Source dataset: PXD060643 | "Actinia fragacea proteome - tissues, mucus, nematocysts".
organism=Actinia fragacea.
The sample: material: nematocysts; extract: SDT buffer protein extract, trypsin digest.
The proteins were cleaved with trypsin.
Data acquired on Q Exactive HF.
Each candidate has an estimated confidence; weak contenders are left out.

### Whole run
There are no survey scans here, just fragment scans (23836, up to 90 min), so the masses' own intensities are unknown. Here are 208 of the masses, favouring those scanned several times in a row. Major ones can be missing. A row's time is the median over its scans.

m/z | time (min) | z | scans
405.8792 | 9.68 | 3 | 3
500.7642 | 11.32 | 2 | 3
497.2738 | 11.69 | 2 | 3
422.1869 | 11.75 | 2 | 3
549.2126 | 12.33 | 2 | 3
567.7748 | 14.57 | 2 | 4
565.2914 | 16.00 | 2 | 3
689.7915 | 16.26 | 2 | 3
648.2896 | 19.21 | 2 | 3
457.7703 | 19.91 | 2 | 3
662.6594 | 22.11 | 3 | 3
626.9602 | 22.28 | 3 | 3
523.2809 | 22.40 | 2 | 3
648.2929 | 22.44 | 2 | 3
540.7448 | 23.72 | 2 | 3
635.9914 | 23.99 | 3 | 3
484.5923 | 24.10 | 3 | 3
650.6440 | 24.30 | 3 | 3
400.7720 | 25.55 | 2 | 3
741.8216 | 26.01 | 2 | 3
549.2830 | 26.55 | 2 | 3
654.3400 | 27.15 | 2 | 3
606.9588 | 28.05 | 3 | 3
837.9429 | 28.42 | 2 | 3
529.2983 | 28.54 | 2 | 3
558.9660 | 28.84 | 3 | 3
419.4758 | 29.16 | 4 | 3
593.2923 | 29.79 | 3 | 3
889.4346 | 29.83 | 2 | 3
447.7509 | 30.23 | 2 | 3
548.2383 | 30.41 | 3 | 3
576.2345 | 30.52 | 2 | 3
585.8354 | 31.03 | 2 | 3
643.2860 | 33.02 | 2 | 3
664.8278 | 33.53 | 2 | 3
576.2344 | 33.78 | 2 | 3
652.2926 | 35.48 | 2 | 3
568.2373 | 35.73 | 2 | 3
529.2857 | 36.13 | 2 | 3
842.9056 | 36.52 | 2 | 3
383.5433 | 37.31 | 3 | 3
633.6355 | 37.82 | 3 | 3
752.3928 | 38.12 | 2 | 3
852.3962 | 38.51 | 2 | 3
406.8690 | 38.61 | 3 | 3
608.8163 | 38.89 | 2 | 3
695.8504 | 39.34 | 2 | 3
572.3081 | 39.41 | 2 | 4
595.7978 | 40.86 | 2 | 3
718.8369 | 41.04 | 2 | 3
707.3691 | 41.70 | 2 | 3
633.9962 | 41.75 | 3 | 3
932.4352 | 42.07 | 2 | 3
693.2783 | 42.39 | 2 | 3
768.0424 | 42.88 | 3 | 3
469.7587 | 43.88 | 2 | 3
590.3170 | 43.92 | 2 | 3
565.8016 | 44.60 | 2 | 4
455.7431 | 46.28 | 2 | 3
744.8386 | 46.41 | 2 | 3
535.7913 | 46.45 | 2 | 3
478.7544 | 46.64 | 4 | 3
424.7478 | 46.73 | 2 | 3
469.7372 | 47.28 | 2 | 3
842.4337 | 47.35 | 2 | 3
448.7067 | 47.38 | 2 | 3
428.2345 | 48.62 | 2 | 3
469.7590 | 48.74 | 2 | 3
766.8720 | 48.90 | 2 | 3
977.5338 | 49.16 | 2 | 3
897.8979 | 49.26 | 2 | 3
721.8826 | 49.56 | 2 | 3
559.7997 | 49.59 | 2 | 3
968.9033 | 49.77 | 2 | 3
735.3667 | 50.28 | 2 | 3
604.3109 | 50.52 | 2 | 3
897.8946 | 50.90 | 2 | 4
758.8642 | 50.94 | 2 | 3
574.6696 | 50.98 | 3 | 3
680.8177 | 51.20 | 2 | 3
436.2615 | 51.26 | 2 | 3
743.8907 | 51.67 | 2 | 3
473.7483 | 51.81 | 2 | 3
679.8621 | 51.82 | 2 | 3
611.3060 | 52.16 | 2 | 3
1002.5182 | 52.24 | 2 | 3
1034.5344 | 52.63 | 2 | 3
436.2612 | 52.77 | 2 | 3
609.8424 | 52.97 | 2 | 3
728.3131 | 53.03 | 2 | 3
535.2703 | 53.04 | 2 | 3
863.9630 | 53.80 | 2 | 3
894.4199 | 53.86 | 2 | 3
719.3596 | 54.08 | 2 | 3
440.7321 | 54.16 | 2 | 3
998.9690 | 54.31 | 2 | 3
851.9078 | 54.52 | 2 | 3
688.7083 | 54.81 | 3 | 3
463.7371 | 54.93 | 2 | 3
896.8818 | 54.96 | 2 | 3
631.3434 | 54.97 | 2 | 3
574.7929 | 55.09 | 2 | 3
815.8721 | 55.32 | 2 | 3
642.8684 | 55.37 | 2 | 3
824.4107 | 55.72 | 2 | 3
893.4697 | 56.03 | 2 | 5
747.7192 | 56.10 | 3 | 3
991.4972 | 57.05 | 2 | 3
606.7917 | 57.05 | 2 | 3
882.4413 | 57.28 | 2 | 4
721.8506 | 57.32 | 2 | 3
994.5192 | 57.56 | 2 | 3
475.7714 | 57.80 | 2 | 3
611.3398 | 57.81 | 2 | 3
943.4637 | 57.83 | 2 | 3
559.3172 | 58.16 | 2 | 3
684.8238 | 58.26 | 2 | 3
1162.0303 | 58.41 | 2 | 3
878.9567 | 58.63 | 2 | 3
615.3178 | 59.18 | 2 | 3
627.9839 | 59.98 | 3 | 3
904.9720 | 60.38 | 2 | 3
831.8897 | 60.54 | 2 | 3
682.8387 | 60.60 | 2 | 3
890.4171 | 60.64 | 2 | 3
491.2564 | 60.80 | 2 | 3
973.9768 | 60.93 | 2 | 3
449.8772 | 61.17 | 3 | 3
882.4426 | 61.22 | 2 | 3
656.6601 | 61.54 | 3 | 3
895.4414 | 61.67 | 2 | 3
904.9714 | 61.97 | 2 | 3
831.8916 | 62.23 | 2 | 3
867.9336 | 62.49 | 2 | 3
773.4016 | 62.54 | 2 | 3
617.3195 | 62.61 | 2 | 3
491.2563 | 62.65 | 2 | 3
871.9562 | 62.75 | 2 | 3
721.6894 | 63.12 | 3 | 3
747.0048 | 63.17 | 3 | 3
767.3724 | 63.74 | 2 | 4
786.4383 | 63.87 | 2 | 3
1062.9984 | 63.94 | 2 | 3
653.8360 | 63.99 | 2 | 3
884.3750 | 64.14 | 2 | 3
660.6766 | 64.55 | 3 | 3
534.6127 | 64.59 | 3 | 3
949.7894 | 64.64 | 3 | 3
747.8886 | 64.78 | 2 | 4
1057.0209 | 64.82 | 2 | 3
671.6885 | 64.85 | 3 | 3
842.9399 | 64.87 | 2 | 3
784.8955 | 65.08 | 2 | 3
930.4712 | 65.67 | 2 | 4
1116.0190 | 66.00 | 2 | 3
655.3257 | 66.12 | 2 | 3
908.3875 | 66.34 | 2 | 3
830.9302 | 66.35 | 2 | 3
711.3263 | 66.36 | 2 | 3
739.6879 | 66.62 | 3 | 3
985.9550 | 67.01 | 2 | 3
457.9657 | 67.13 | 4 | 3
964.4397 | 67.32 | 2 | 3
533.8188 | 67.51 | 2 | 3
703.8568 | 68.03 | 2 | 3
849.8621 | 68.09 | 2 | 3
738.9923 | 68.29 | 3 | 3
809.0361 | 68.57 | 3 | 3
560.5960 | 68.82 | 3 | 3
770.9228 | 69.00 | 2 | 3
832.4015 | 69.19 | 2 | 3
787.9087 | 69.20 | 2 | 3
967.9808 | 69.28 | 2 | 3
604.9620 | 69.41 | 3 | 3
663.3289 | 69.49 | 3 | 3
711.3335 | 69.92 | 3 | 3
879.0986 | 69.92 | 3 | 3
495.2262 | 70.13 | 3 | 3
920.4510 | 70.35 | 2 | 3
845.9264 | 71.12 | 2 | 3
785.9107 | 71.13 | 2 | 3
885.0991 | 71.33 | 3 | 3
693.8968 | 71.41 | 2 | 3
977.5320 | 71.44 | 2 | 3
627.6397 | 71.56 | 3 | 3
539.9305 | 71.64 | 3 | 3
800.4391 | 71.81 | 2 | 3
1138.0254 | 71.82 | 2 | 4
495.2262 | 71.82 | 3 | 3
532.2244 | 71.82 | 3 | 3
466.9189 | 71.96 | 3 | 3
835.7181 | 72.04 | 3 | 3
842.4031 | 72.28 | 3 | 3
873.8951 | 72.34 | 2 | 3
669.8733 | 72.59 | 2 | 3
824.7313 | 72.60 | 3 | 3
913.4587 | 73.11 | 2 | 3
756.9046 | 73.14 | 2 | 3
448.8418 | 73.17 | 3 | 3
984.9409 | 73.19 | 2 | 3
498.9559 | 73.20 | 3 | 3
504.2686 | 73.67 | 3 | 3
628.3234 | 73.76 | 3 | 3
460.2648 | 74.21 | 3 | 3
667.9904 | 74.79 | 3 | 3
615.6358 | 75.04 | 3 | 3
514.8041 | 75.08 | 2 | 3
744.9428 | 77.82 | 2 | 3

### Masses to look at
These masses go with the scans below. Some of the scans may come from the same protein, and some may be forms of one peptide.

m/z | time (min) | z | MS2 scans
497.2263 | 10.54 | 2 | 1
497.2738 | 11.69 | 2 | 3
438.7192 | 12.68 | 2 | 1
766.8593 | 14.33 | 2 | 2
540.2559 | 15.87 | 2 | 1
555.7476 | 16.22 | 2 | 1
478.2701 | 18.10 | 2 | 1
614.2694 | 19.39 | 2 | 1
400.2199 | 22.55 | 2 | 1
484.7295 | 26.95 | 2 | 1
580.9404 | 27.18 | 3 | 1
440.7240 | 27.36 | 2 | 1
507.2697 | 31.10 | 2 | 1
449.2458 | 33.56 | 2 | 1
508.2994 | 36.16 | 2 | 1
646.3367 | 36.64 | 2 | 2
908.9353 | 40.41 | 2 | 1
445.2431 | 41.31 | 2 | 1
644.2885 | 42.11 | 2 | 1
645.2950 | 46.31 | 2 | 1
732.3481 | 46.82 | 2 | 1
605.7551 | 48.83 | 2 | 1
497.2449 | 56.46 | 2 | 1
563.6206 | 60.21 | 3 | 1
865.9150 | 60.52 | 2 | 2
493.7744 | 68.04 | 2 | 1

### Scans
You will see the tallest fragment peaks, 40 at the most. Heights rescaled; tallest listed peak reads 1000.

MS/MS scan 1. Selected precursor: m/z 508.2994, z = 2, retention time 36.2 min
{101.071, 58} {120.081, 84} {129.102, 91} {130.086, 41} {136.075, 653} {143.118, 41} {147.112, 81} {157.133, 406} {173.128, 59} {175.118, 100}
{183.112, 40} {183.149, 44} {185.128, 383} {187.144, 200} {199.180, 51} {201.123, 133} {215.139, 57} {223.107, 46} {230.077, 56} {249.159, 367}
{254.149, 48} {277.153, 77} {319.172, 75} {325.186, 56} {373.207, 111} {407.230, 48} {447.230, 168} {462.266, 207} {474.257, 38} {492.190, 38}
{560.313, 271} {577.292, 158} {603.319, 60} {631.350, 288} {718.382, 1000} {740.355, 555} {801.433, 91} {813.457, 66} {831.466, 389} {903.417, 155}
Proposed sequence: ALISAIQSGR - firm
Explained peaks: 175.12 -> y1, 319.17 -> y3, 447.23 -> y4, 560.31 -> y5, 631.35 -> y6, 718.38 -> y7, 831.47 -> y8, 185.13 -> b2, 813.46 -> y8-H2O, 407.23 -> y8-H2O(2+), 157.13 -> a2, 173.13 -> internal IS-CO, 183.11 -> internal IS-H2O, 201.12 -> internal IS, 101.07 -> immonium Q
Likely co-fragmented peptide: LYYDSLSR (2+, m/z 508.76): 277.15 -> b2, 462.27 -> y4, 577.29 -> y5, 740.36 -> y6, 903.42 -> y7

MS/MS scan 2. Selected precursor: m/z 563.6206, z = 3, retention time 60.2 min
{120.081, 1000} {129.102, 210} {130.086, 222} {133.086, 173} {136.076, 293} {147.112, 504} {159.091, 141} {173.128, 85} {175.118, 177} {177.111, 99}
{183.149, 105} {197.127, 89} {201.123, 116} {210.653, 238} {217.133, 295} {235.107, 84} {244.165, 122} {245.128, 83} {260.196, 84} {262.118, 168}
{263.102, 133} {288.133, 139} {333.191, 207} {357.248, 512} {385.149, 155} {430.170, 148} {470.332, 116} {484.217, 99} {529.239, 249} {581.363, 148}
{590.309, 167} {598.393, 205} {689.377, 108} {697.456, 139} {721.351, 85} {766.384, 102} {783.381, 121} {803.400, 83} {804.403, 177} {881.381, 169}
Proposed sequence: unassigned

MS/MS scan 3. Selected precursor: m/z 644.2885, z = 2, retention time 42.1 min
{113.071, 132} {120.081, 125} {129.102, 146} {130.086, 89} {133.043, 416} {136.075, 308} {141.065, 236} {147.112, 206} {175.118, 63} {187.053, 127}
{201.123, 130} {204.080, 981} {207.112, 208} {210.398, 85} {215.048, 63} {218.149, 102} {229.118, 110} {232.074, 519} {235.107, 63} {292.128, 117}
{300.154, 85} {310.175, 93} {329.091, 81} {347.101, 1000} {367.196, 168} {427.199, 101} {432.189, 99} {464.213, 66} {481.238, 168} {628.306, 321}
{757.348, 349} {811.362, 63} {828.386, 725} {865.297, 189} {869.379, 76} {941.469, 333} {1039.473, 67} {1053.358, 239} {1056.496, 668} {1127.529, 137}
Proposed sequence: C(cam)ADLAEFNGYK - firm
Explained peaks: 147.11 -> y1, 310.18 -> y2, 367.20 -> y3, 481.24 -> y4, 628.31 -> y5, 757.35 -> y6, 828.39 -> y7, 941.47 -> y8, 1056.50 -> y9, 1127.53 -> y10, 232.07 -> b2, 347.10 -> b3, 129.10 -> y1-H2O, 130.09 -> y1-NH3, 464.21 -> y4-NH3, 811.36 -> y7-NH3, 1039.47 -> y9-NH3, 329.09 -> b3-H2O, 133.04 -> a1, 204.08 -> a2, 201.12 -> internal DL-CO, 229.12 -> internal DL, 300.15 -> internal ADL, 120.08 -> immonium F, 136.08 -> immonium Y

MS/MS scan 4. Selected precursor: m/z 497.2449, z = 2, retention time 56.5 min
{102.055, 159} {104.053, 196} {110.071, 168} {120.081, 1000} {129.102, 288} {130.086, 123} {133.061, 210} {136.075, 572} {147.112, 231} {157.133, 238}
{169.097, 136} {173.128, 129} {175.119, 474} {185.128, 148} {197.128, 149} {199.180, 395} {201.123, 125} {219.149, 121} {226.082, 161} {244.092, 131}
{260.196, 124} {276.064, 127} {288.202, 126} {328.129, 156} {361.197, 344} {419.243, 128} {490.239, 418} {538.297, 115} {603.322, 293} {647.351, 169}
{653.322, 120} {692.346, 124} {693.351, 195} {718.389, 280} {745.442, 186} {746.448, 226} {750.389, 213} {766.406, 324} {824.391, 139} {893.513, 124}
Proposed sequence: ENFLEWR - firm
Explained peaks: 175.12 -> y1, 361.20 -> y2, 490.24 -> y3, 603.32 -> y4, 750.39 -> y5, 244.09 -> b2, 226.08 -> b2-H2O, 102.06 -> a1, 120.08 -> immonium F

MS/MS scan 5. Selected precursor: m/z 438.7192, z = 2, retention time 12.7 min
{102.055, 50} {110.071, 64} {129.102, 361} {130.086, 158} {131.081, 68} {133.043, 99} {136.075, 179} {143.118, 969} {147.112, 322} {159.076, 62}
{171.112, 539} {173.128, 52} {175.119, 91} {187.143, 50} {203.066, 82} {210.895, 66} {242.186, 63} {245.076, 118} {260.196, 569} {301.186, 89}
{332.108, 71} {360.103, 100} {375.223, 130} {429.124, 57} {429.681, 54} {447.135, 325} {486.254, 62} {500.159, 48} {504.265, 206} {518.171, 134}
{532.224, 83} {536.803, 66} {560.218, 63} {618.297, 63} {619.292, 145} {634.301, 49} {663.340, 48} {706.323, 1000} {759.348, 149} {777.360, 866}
Proposed sequence: VASDEDLK - firm
Explained peaks: 147.11 -> y1, 260.20 -> y2, 375.22 -> y3, 504.27 -> y4, 619.29 -> y5, 706.32 -> y6, 777.36 -> y7, 171.11 -> b2, 129.10 -> y1-H2O, 130.09 -> y1-NH3, 242.19 -> y2-H2O, 486.25 -> y4-H2O, 759.35 -> y7-H2O, 143.12 -> a2, 131.08 -> internal AS-CO, 159.08 -> internal AS, 203.07 -> internal SD, 245.08 -> internal DE, 332.11 -> internal SDE, 360.10 -> internal DED, 447.14 -> internal SDED, 102.06 -> immonium E

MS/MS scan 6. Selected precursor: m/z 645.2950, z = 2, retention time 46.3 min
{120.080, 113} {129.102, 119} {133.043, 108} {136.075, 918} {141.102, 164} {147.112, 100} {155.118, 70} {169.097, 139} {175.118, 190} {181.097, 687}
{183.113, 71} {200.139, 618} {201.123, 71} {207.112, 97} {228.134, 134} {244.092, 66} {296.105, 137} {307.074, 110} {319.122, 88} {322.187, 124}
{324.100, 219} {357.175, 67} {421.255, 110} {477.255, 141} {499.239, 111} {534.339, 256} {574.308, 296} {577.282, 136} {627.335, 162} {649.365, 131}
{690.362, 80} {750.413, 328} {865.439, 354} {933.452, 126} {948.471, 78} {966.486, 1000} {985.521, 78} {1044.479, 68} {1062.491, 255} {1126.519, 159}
Proposed sequence: no peptide assigned

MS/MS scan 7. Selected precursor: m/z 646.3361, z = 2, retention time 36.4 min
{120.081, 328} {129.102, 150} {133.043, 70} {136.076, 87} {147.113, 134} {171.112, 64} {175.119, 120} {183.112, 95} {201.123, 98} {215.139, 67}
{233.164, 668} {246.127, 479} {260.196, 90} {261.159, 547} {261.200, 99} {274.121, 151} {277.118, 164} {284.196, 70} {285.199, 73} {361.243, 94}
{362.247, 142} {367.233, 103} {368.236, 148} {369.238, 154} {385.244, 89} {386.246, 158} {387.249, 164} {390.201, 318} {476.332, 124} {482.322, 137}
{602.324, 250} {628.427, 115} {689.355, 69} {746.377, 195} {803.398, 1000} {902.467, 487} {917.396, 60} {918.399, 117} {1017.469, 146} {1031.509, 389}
Proposed sequence: LFEVGGSPQTTR - firm
Explained peaks: 175.12 -> y1, 602.32 -> y5, 689.36 -> y6, 746.38 -> y7, 803.40 -> y8, 902.47 -> y9, 1031.51 -> y10, 261.16 -> b2, 390.20 -> b3, 233.16 -> a2, 277.12 -> internal FE, 120.08 -> immonium F

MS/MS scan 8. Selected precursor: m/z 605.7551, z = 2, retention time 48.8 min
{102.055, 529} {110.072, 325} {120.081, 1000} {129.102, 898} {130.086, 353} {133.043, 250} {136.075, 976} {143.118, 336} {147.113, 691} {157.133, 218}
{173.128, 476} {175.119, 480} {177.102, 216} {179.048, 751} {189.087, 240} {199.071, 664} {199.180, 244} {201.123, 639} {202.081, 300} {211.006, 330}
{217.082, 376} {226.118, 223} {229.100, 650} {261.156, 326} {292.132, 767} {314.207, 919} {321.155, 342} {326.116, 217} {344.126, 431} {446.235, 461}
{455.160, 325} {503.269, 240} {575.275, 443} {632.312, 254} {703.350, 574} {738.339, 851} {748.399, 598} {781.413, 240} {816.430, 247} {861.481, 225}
Proposed sequence: C(pyrocam)LSEYENANK - fair
Explained peaks: 147.11 -> y1, 261.16 -> y2, 446.24 -> y4, 575.28 -> y5, 738.34 -> y6, 344.13 -> b3, 129.10 -> y1-H2O, 130.09 -> y1-NH3, 326.12 -> b3-H2O, 455.16 -> b4-H2O, 229.10 -> a2, 102.06 -> immonium E, 136.08 -> immonium Y

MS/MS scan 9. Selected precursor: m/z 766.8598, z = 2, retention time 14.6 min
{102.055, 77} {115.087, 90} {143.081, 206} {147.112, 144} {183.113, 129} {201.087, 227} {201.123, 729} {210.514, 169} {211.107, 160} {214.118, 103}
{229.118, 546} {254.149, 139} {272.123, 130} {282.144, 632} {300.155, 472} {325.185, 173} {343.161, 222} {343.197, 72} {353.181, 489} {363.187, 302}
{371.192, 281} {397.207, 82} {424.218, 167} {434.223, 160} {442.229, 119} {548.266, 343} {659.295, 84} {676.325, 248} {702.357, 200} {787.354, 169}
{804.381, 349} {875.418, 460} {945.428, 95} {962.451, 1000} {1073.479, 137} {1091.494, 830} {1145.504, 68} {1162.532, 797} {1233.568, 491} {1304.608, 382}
Proposed sequence: EVAAAESAQQNASEK - firm
Explained peaks: 147.11 -> y1, 363.19 -> y3, 434.22 -> y4, 548.27 -> y5, 676.33 -> y6, 804.38 -> y7, 875.42 -> y8, 962.45 -> y9, 1091.49 -> y10, 1162.53 -> y11, 1233.57 -> y12, 1304.61 -> y13, 229.12 -> b2, 300.16 -> b3, 371.19 -> b4, 442.23 -> b5, 659.30 -> y6-NH3, 787.35 -> y7-NH3, 945.43 -> y9-NH3, 1073.48 -> y10-H2O, 1145.50 -> y11-NH3, 211.11 -> b2-H2O, 282.14 -> b3-H2O, 353.18 -> b4-H2O, 424.22 -> b5-H2O, 102.06 -> a1, 201.12 -> a2, 343.20 -> a4, 115.09 -> internal AA-CO, 143.08 -> internal AA, 201.09 -> internal AE, 214.12 -> internal AAA, 272.12 -> internal AAE, 343.16 -> internal AAAE

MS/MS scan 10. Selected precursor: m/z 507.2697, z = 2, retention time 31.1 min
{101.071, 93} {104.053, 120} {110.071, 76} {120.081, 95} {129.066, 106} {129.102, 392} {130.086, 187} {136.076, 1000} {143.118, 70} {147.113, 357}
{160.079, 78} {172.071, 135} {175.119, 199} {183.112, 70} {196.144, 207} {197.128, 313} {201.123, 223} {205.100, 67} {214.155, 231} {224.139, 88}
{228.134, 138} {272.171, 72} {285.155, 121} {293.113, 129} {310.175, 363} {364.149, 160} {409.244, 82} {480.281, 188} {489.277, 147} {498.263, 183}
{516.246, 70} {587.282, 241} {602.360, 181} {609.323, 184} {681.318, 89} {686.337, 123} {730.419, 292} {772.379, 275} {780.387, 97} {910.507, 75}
Proposed sequence: QIYEAVYK - firm
Explained peaks: 147.11 -> y1, 310.18 -> y2, 409.24 -> y3, 480.28 -> y4, 609.32 -> y5, 772.38 -> y6, 129.10 -> y1-H2O, 130.09 -> y1-NH3, 224.14 -> b2-H2O, 516.25 -> b4-H2O, 587.28 -> b5-H2O, 101.07 -> a1, 214.16 -> a2, 498.26 -> prec-H2O(2+), 293.11 -> internal YE, 364.15 -> internal YEA, 136.08 -> immonium Y
Likely co-fragmented peptide: NGLQLVQSR (2+, m/z 507.79): 172.07 -> b2, 175.12 -> y1, 285.16 -> b3, 489.28 -> y4, 602.36 -> y5, 730.42 -> y6

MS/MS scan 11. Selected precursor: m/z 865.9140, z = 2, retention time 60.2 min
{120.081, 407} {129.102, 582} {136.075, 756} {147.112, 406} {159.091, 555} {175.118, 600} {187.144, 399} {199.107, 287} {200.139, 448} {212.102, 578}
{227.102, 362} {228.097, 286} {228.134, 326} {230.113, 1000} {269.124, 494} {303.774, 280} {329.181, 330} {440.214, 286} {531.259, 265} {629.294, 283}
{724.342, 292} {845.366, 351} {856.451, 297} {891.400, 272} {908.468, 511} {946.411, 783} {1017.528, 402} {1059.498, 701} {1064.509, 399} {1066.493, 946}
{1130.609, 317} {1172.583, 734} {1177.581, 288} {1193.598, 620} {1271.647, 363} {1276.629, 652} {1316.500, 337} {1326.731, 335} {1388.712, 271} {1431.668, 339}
Proposed sequence: TPTC(cam)VLLTSEGDFYK - good
Explained peaks: 147.11 -> y1, 629.29 -> y5, 845.37 -> y7, 946.41 -> y8, 1059.50 -> y9, 1172.58 -> y10, 1271.65 -> y11, 1431.67 -> y12, 199.11 -> b2, 129.10 -> y1-H2O, 440.21 -> y3-NH3, 120.08 -> immonium F, 136.08 -> immonium Y

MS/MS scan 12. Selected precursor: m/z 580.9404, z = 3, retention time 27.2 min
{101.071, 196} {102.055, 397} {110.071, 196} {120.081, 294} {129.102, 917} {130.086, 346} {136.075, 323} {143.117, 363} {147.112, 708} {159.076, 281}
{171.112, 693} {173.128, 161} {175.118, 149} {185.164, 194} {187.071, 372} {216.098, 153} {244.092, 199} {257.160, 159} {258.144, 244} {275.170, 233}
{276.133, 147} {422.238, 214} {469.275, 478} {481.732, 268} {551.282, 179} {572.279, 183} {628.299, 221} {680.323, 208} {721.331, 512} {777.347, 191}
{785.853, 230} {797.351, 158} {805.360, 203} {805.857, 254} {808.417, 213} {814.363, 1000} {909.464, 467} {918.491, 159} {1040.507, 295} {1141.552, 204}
Proposed sequence: LGEGENTMTKEEFQK - firm
Explained peaks: 147.11 -> y1, 275.17 -> y2, 422.24 -> y3, 551.28 -> y4, 680.32 -> y5, 808.42 -> y6, 909.46 -> y7, 1040.51 -> y8, 1141.55 -> y9, 628.30 -> y10(2+), 721.33 -> y12(2+), 785.85 -> y13(2+), 814.36 -> y14(2+), 171.11 -> b2, 129.10 -> y1-H2O, 130.09 -> y1-NH3, 257.16 -> y2-H2O, 258.14 -> y2-NH3, 777.35 -> y13-NH3(2+), 805.36 -> y14-H2O(2+), 805.86 -> y14-NH3(2+), 143.12 -> a2, 159.08 -> internal GE-CO, 187.07 -> internal GE, 216.10 -> internal NT, 244.09 -> internal EN, 276.13 -> internal FQ, 101.07 -> immonium Q, 102.06 -> immonium E, 120.08 -> immonium F

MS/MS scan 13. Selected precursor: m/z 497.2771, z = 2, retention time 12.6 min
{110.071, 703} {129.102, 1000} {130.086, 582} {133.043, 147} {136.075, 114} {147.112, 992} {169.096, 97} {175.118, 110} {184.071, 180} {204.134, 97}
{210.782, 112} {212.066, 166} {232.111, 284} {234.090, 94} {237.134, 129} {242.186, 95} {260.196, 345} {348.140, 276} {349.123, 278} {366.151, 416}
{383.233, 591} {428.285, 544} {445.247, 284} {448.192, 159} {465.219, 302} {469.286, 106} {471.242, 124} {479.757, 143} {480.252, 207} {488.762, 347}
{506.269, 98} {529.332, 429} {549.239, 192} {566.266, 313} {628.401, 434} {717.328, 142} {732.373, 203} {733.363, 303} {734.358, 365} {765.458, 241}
Proposed sequence: NNHVTPALK - firm
Explained peaks: 147.11 -> y1, 260.20 -> y2, 428.29 -> y4, 529.33 -> y5, 628.40 -> y6, 765.46 -> y7, 383.23 -> y7(2+), 366.15 -> b3, 465.22 -> b4, 566.27 -> b5, 734.36 -> b7, 129.10 -> y1-H2O, 130.09 -> y1-NH3, 242.19 -> y2-H2O, 212.07 -> b2-NH3, 348.14 -> b3-H2O, 349.12 -> b3-NH3, 448.19 -> b4-NH3, 549.24 -> b5-NH3, 717.33 -> b7-NH3, 488.76 -> prec-NH3(2+), 169.10 -> internal PA, 237.13 -> internal HV, 110.07 -> immonium H

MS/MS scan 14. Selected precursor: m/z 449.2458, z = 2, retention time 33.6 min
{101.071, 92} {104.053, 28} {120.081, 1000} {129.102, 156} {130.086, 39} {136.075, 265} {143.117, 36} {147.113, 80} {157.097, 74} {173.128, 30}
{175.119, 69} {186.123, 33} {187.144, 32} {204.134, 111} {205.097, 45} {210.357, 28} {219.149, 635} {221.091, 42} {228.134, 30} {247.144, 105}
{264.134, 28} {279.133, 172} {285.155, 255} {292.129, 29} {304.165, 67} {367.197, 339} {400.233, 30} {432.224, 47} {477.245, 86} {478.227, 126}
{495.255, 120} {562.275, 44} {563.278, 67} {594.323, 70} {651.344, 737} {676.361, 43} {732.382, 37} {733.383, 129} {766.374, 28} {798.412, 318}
Proposed sequence: VFGVQYGK - firm
Explained peaks: 147.11 -> y1, 204.13 -> y2, 367.20 -> y3, 495.26 -> y4, 594.32 -> y5, 651.34 -> y6, 798.41 -> y7, 247.14 -> b2, 304.17 -> b3, 129.10 -> y1-H2O, 130.09 -> y1-NH3, 186.12 -> y2-H2O, 477.25 -> y4-H2O, 478.23 -> y4-NH3, 219.15 -> a2, 157.10 -> internal GV, 205.10 -> internal FG, 221.09 -> internal YG, 228.13 -> internal VQ, 264.13 -> internal QY-CO, 285.16 -> internal GVQ, 292.13 -> internal QY, 432.22 -> internal FGVQ, 101.07 -> immonium Q, 120.08 -> immonium F, 136.08 -> immonium Y

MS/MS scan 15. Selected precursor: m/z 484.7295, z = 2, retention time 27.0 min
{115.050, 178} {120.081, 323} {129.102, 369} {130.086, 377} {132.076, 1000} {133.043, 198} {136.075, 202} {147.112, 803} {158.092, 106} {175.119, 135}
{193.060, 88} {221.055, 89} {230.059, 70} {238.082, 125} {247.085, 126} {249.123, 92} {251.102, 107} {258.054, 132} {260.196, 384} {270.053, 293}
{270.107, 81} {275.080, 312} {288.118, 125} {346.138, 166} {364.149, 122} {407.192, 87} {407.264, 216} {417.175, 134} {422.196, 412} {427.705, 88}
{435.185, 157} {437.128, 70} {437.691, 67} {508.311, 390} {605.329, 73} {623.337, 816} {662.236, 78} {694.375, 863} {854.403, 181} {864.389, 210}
Proposed sequence: NC(cam)ADTFIK - firm
Explained peaks: 147.11 -> y1, 260.20 -> y2, 407.26 -> y3, 508.31 -> y4, 623.34 -> y5, 694.38 -> y6, 854.40 -> y7, 427.71 -> y7(2+), 275.08 -> b2, 129.10 -> y1-H2O, 130.09 -> y1-NH3, 605.33 -> y5-H2O, 258.05 -> b2-NH3, 247.09 -> a2, 249.12 -> internal TF, 270.11 -> internal ADT-H2O, 288.12 -> internal ADT, 346.14 -> internal DTF-H2O, 364.15 -> internal DTF, 435.19 -> internal ADTF, 120.08 -> immonium F, 133.04 -> immonium C(cam)

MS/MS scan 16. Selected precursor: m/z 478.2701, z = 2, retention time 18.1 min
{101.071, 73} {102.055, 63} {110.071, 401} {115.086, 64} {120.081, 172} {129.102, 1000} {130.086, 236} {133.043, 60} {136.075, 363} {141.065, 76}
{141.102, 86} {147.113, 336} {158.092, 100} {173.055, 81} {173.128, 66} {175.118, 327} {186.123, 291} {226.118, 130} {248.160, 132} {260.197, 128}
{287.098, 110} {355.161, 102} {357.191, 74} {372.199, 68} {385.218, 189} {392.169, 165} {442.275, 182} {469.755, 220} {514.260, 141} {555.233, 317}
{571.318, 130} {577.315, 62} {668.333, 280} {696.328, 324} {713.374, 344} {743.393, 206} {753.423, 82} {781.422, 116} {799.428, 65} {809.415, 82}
Proposed sequence: RIDEPGLR - firm
Explained peaks: 175.12 -> y1, 442.28 -> y4, 571.32 -> y5, 799.43 -> y7, 385.22 -> b3, 514.26 -> b4, 668.33 -> b6, 781.42 -> b7, 158.09 -> y1-NH3, 753.42 -> a7, 469.76 -> prec-NH3(2+), 102.06 -> immonium E

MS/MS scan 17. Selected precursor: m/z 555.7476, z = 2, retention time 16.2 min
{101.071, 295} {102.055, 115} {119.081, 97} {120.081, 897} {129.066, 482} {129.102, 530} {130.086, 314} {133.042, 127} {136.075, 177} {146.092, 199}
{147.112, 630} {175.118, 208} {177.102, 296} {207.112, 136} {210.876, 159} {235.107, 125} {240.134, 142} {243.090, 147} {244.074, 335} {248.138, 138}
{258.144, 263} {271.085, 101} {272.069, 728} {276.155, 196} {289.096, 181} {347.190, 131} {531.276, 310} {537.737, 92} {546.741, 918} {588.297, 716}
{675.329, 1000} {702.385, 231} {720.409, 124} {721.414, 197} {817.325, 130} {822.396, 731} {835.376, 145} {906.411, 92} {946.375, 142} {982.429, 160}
Proposed sequence: QC(cam)FSGPSAEK - firm
Explained peaks: 147.11 -> y1, 276.16 -> y2, 347.19 -> y3, 531.28 -> y5, 588.30 -> y6, 675.33 -> y7, 822.40 -> y8, 982.43 -> y9, 289.10 -> b2, 129.10 -> y1-H2O, 130.09 -> y1-NH3, 258.14 -> y2-H2O, 271.09 -> b2-H2O, 272.07 -> b2-NH3, 817.33 -> b8-H2O, 946.38 -> b9-H2O, 101.07 -> a1, 546.74 -> prec-H2O(2+), 207.11 -> internal FS-CO, 235.11 -> internal FS, 102.06 -> immonium E, 120.08 -> immonium F, 133.04 -> immonium C(cam)

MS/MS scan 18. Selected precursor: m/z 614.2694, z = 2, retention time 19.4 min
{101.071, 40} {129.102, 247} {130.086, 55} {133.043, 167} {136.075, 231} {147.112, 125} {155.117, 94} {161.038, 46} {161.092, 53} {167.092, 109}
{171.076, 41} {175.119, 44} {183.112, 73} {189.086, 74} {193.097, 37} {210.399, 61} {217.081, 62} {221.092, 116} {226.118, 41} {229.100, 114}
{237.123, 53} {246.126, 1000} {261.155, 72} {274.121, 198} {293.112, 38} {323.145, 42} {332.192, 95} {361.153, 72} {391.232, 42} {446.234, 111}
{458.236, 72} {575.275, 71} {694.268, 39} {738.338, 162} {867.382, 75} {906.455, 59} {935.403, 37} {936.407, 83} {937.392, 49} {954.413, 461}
Proposed sequence: C(cam)LSEYENANK - firm
Explained peaks: 147.11 -> y1, 261.16 -> y2, 332.19 -> y3, 446.23 -> y4, 575.28 -> y5, 738.34 -> y6, 867.38 -> y7, 954.41 -> y8, 274.12 -> b2, 361.15 -> b3, 129.10 -> y1-H2O, 130.09 -> y1-NH3, 936.41 -> y8-H2O, 937.39 -> y8-NH3, 133.04 -> a1, 246.13 -> a2, 189.09 -> internal SE-CO, 217.08 -> internal SE, 293.11 -> internal EY, 136.08 -> immonium Y

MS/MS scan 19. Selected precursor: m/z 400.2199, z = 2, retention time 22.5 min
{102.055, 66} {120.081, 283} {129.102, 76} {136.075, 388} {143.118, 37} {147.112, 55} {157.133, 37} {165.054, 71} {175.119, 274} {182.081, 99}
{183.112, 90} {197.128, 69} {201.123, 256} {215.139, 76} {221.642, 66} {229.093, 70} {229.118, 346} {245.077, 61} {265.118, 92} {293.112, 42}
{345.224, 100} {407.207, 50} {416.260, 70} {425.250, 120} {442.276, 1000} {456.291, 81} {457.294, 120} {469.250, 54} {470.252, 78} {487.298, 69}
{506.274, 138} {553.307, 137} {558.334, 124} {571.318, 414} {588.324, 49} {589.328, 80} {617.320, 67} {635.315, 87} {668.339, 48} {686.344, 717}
Against scan 16, the neutral mass is about 156.10 Da lighter. Shared peaks include scan 16's y1, y4 and y5. Shifted by that mass: scan 16's b3 to 229.12 (b2 here).
Proposed sequence: IDEPGLR - firm
Explained peaks: 175.12 -> y1, 345.22 -> y3, 442.28 -> y4, 221.64 -> y4(2+), 571.32 -> y5, 686.34 -> y6, 229.12 -> b2, 425.25 -> y4-NH3, 553.31 -> y5-H2O, 668.34 -> y6-H2O, 201.12 -> a2, 245.08 -> internal DE, 102.06 -> immonium E

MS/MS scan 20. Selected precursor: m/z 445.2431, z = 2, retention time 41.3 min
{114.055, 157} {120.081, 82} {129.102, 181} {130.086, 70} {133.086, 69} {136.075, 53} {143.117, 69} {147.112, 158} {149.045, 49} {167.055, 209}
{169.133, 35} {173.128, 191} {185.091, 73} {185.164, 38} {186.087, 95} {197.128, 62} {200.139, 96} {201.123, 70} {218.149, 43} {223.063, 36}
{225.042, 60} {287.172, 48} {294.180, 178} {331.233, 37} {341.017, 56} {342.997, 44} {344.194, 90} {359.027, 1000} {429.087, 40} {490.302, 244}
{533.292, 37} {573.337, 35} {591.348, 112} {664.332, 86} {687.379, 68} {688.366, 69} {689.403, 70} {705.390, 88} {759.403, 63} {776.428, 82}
Proposed sequence: (ac)-AANTPVFK - firm
Explained peaks: 147.11 -> y1, 294.18 -> y2, 490.30 -> y4, 591.35 -> y5, 705.39 -> y6, 776.43 -> y7, 114.06 -> b1, 185.09 -> b2, 129.10 -> y1-H2O, 130.09 -> y1-NH3, 573.34 -> y5-H2O, 287.17 -> y5-H2O(2+), 687.38 -> y6-H2O, 688.37 -> y6-NH3, 344.19 -> y6-H2O(2+), 759.40 -> y7-NH3, 120.08 -> immonium F

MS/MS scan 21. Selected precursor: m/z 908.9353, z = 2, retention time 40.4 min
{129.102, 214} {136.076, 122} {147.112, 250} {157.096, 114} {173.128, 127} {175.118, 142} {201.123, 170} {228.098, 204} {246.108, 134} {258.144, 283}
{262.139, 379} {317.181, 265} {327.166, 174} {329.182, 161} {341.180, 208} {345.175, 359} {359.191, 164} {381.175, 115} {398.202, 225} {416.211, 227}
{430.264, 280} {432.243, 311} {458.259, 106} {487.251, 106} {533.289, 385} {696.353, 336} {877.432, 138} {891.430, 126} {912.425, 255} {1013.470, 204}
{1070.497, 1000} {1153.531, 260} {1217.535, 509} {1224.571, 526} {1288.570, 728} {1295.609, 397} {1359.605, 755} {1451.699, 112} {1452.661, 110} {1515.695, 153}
Proposed sequence: ISTGVAAM(ox)GTSEYTGLDK - firm
Explained peaks: 147.11 -> y1, 262.14 -> y2, 432.24 -> y4, 533.29 -> y5, 696.35 -> y6, 912.43 -> y8, 1013.47 -> y9, 1070.50 -> y10, 1217.54 -> y11, 1288.57 -> y12, 1359.61 -> y13, 1515.70 -> y15, 201.12 -> b2, 359.19 -> b4, 458.26 -> b5, 129.10 -> y1-H2O, 1153.53 -> y11-CH4SO, 1224.57 -> y12-CH4SO, 1295.61 -> y13-CH4SO, 1451.70 -> y15-CH4SO, 341.18 -> b4-H2O, 173.13 -> a2, 430.26 -> a5, 157.10 -> internal GV, 228.10 -> internal STG-H2O, 246.11 -> internal STG, 258.14 -> internal TGV, 329.18 -> internal TGVA, 345.18 -> internal STGV, 136.08 -> immonium Y

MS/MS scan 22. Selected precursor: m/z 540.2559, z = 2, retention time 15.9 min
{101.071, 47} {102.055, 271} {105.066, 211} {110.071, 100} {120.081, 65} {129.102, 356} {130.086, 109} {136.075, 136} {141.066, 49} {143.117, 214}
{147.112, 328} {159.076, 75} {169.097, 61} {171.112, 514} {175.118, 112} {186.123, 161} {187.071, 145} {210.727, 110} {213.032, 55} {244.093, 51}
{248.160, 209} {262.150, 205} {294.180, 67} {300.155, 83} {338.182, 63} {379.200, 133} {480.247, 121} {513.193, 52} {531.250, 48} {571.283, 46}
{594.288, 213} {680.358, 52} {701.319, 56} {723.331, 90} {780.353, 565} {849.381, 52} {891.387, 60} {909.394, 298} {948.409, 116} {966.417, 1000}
Relative to scan 12, the neutral mass is about 661.30 Da lighter. The peaks in common include scan 12's b2 and y1. Shifted by that mass: that scan's y7 to 248.16 (y2 here), y8 to 379.20 (y3 here), y9 to 480.25 (y4 here).
Proposed sequence: LGEGENTMTK - firm
Explained peaks: 147.11 -> y1, 248.16 -> y2, 379.20 -> y3, 480.25 -> y4, 594.29 -> y5, 723.33 -> y6, 780.35 -> y7, 909.39 -> y8, 966.42 -> y9, 171.11 -> b2, 300.16 -> b3, 129.10 -> y1-H2O, 130.09 -> y1-NH3, 891.39 -> y8-H2O, 948.41 -> y9-H2O, 143.12 -> a2, 531.25 -> prec-H2O(2+), 159.08 -> internal GE-CO, 187.07 -> internal GE, 244.09 -> internal EN, 102.06 -> immonium E

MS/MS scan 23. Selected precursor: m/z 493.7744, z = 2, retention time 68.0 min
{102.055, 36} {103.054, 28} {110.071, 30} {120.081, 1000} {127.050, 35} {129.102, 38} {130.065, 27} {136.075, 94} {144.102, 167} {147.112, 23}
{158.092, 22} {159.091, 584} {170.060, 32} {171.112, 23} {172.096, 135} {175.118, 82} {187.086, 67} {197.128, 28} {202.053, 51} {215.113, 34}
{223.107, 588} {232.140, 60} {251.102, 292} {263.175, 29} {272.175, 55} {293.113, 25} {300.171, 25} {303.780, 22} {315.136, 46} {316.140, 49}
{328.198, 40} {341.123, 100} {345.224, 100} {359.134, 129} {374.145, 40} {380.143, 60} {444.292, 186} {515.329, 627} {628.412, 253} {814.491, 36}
Proposed sequence: GDWLAVIGR - firm
Explained peaks: 175.12 -> y1, 232.14 -> y2, 345.22 -> y3, 444.29 -> y4, 515.33 -> y5, 628.41 -> y6, 814.49 -> y7, 359.13 -> b3, 158.09 -> y1-NH3, 215.11 -> y2-NH3, 328.20 -> y3-NH3, 341.12 -> b3-H2O, 171.11 -> internal AV, 272.18 -> internal WL-CO, 300.17 -> internal WL, 159.09 -> immonium W

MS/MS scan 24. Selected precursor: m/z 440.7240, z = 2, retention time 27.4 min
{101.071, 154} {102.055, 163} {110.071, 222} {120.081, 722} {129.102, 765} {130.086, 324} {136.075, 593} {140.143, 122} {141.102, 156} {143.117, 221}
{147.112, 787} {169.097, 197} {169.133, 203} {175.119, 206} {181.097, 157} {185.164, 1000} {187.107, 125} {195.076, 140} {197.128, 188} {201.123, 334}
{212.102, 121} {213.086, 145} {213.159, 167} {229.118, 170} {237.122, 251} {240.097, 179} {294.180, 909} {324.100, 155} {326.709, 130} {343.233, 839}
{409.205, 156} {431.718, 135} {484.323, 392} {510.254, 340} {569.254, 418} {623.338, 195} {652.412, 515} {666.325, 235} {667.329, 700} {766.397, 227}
Proposed sequence: QELTDFK - firm
Explained peaks: 147.11 -> y1, 294.18 -> y2, 409.21 -> y3, 510.25 -> y4, 623.34 -> y5, 129.10 -> y1-H2O, 130.09 -> y1-NH3, 240.10 -> b2-H2O, 569.25 -> b5-H2O, 101.07 -> a1, 431.72 -> prec-H2O(2+), 102.06 -> immonium E, 120.08 -> immonium F

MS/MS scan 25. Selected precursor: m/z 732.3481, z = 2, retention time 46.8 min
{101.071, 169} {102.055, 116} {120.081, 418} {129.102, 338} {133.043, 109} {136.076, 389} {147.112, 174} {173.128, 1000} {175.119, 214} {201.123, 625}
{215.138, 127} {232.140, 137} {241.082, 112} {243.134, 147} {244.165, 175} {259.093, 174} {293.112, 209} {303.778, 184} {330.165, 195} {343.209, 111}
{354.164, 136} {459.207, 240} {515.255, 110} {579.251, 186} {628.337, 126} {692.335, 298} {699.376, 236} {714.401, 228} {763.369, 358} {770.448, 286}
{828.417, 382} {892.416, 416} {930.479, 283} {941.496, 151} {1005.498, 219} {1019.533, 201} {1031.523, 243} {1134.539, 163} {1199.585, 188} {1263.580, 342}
Proposed sequence: TVEEIEALM(ox)AEGR - good
Explained peaks: 175.12 -> y1, 232.14 -> y2, 579.25 -> y5, 692.34 -> y6, 763.37 -> y7, 892.42 -> y8, 1005.50 -> y9, 1134.54 -> y10, 1263.58 -> y11, 201.12 -> b2, 330.17 -> b3, 459.21 -> b4, 515.26 -> y5-CH4SO, 628.34 -> y6-CH4SO, 699.38 -> y7-CH4SO, 828.42 -> y8-CH4SO, 941.50 -> y9-CH4SO, 1199.59 -> y11-CH4SO, 173.13 -> a2, 215.14 -> internal EI-CO, 241.08 -> internal EE-H2O, 243.13 -> internal EI, 259.09 -> internal EE, 102.06 -> immonium E

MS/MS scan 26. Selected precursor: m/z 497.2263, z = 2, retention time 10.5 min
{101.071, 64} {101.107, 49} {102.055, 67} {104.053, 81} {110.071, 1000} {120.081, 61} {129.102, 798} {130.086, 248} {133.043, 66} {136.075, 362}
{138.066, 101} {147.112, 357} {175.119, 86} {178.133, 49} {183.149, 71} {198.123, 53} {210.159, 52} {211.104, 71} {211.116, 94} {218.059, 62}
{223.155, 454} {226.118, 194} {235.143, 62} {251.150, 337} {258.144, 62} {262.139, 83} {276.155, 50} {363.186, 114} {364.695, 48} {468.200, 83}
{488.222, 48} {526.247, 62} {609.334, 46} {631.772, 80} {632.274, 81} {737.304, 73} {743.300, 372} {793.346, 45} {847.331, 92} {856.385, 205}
Proposed sequence: HLGC(cam)YTDK - firm
Explained peaks: 147.11 -> y1, 262.14 -> y2, 363.19 -> y3, 526.25 -> y4, 743.30 -> y6, 856.39 -> y7, 251.15 -> b2, 468.20 -> b4, 847.33 -> b7, 129.10 -> y1-H2O, 130.09 -> y1-NH3, 223.16 -> a2, 488.22 -> prec-H2O(2+), 218.06 -> internal GC(cam), 101.11 -> immonium K, 110.07 -> immonium H, 133.04 -> immonium C(cam), 136.08 -> immonium Y

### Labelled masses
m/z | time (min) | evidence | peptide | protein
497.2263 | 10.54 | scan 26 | HLGC(cam)YTDK | Uncharacterized protein LOC116308716 (A0A6P8JFB5)
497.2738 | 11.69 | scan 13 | NNHVTPALK | a variant or close relative of Uncharacterized protein LOC116286317 (A0A6P8H7E4)
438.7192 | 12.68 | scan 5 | VASDEDLK | Sorting nexin (A0A6P8IHR3)
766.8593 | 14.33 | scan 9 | EVAAAESAQQNASEK | Sorting nexin (A0A6P8IHR3)
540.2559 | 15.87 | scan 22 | LGEGENTMTK | Sorting nexin (A0A6P8IHR3)
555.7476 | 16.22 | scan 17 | QC(cam)FSGPSAEK | Uncharacterized protein LOC116308716 (A0A6P8JFB5)
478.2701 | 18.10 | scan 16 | RIDEPGLR | Xaa-Pro dipeptidase (A0A6P8HKP6)
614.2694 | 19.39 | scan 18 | C(cam)LSEYENANK | Sorting nexin (A0A6P8IHR3)
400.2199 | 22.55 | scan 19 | IDEPGLR | Xaa-Pro dipeptidase (A0A6P8HKP6)
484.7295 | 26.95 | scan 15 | NC(cam)ADTFIK | Sorting nexin (A0A6P8IHR3)
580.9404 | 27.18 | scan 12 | LGEGENTMTKEEFQK | Sorting nexin (A0A6P8IHR3)
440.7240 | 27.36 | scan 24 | QELTDFK | Sorting nexin (A0A6P8IHR3)
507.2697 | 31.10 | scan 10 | QIYEAVYK | Xaa-Pro dipeptidase (A0A6P8HKP6)
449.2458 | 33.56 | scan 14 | VFGVQYGK | Uncharacterized protein LOC116308716 (A0A6P8JFB5)
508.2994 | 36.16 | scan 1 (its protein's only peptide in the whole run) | ALISAIQSGR | Uncharacterized protein LOC116288640 (A0A6P8H764) (rests on one peptide)
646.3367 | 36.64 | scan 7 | LFEVGGSPQTTR | Serine/threonine-protein phosphatase (A0A6P8ID42)
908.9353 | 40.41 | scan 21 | ISTGVAAM(ox)GTSEYTGLDK | Sorting nexin (A0A6P8IHR3)
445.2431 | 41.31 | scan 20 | (ac)-AANTPVFK | Xaa-Pro dipeptidase (A0A6P8HKP6)
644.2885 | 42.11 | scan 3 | C(cam)ADLAEFNGYK | Uncharacterized protein LOC116308716 (A0A6P8JFB5)
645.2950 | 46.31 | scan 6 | unknown | -
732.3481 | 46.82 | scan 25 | TVEEIEALM(ox)AEGR | Xaa-Pro dipeptidase (A0A6P8HKP6)
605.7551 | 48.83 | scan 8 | C(pyrocam)LSEYENANK (uncertain) | Sorting nexin (A0A6P8IHR3), if the peptide is right
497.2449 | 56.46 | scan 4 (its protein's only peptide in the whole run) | ENFLEWR | RWD domain-containing protein 1-like (A0A6P8HW81) (rests on one peptide)
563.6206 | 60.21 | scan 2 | unknown | -
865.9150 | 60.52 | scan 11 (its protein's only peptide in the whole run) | TPTC(cam)VLLTSEGDFYK | Heat shock 70 kDa protein 12A-like (A0A6P8II27) (rests on one peptide)
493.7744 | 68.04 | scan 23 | GDWLAVIGR | Uncharacterized protein LOC116286317 (A0A6P8H7E4)

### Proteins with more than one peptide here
- Scans 3, 14, 17 and 26: 4 peptides of Uncharacterized protein LOC116308716 (LOC116308716, A0A6P8JFB5, Actinia tenebrosa). These scans cover residues 32-39 and 63-91 of its 296 residues.
- Scans 5, 9, 12, 15, 18, 21, 22 and 24: 8 peptides of Sorting nexin (LOC116301225, A0A6P8IHR3, Actinia tenebrosa). These scans cover residues 107-121, 237-262, 281-288, 313-322, 333-347 and 357-363 of its 402 residues. Scan 8 may belong here too.
- Scans 10, 16, 19, 20 and 25: 5 peptides of Xaa-Pro dipeptidase (LOC116293104, A0A6P8HKP6, Actinia tenebrosa). These scans cover residues 2-9, 303-310, 387-394 and 470-482 of its 495 residues.
- Scans 13 and 23: 2 peptides of Uncharacterized protein LOC116286317 (LOC116286317, A0A6P8H7E4, Actinia tenebrosa) or of its close relatives.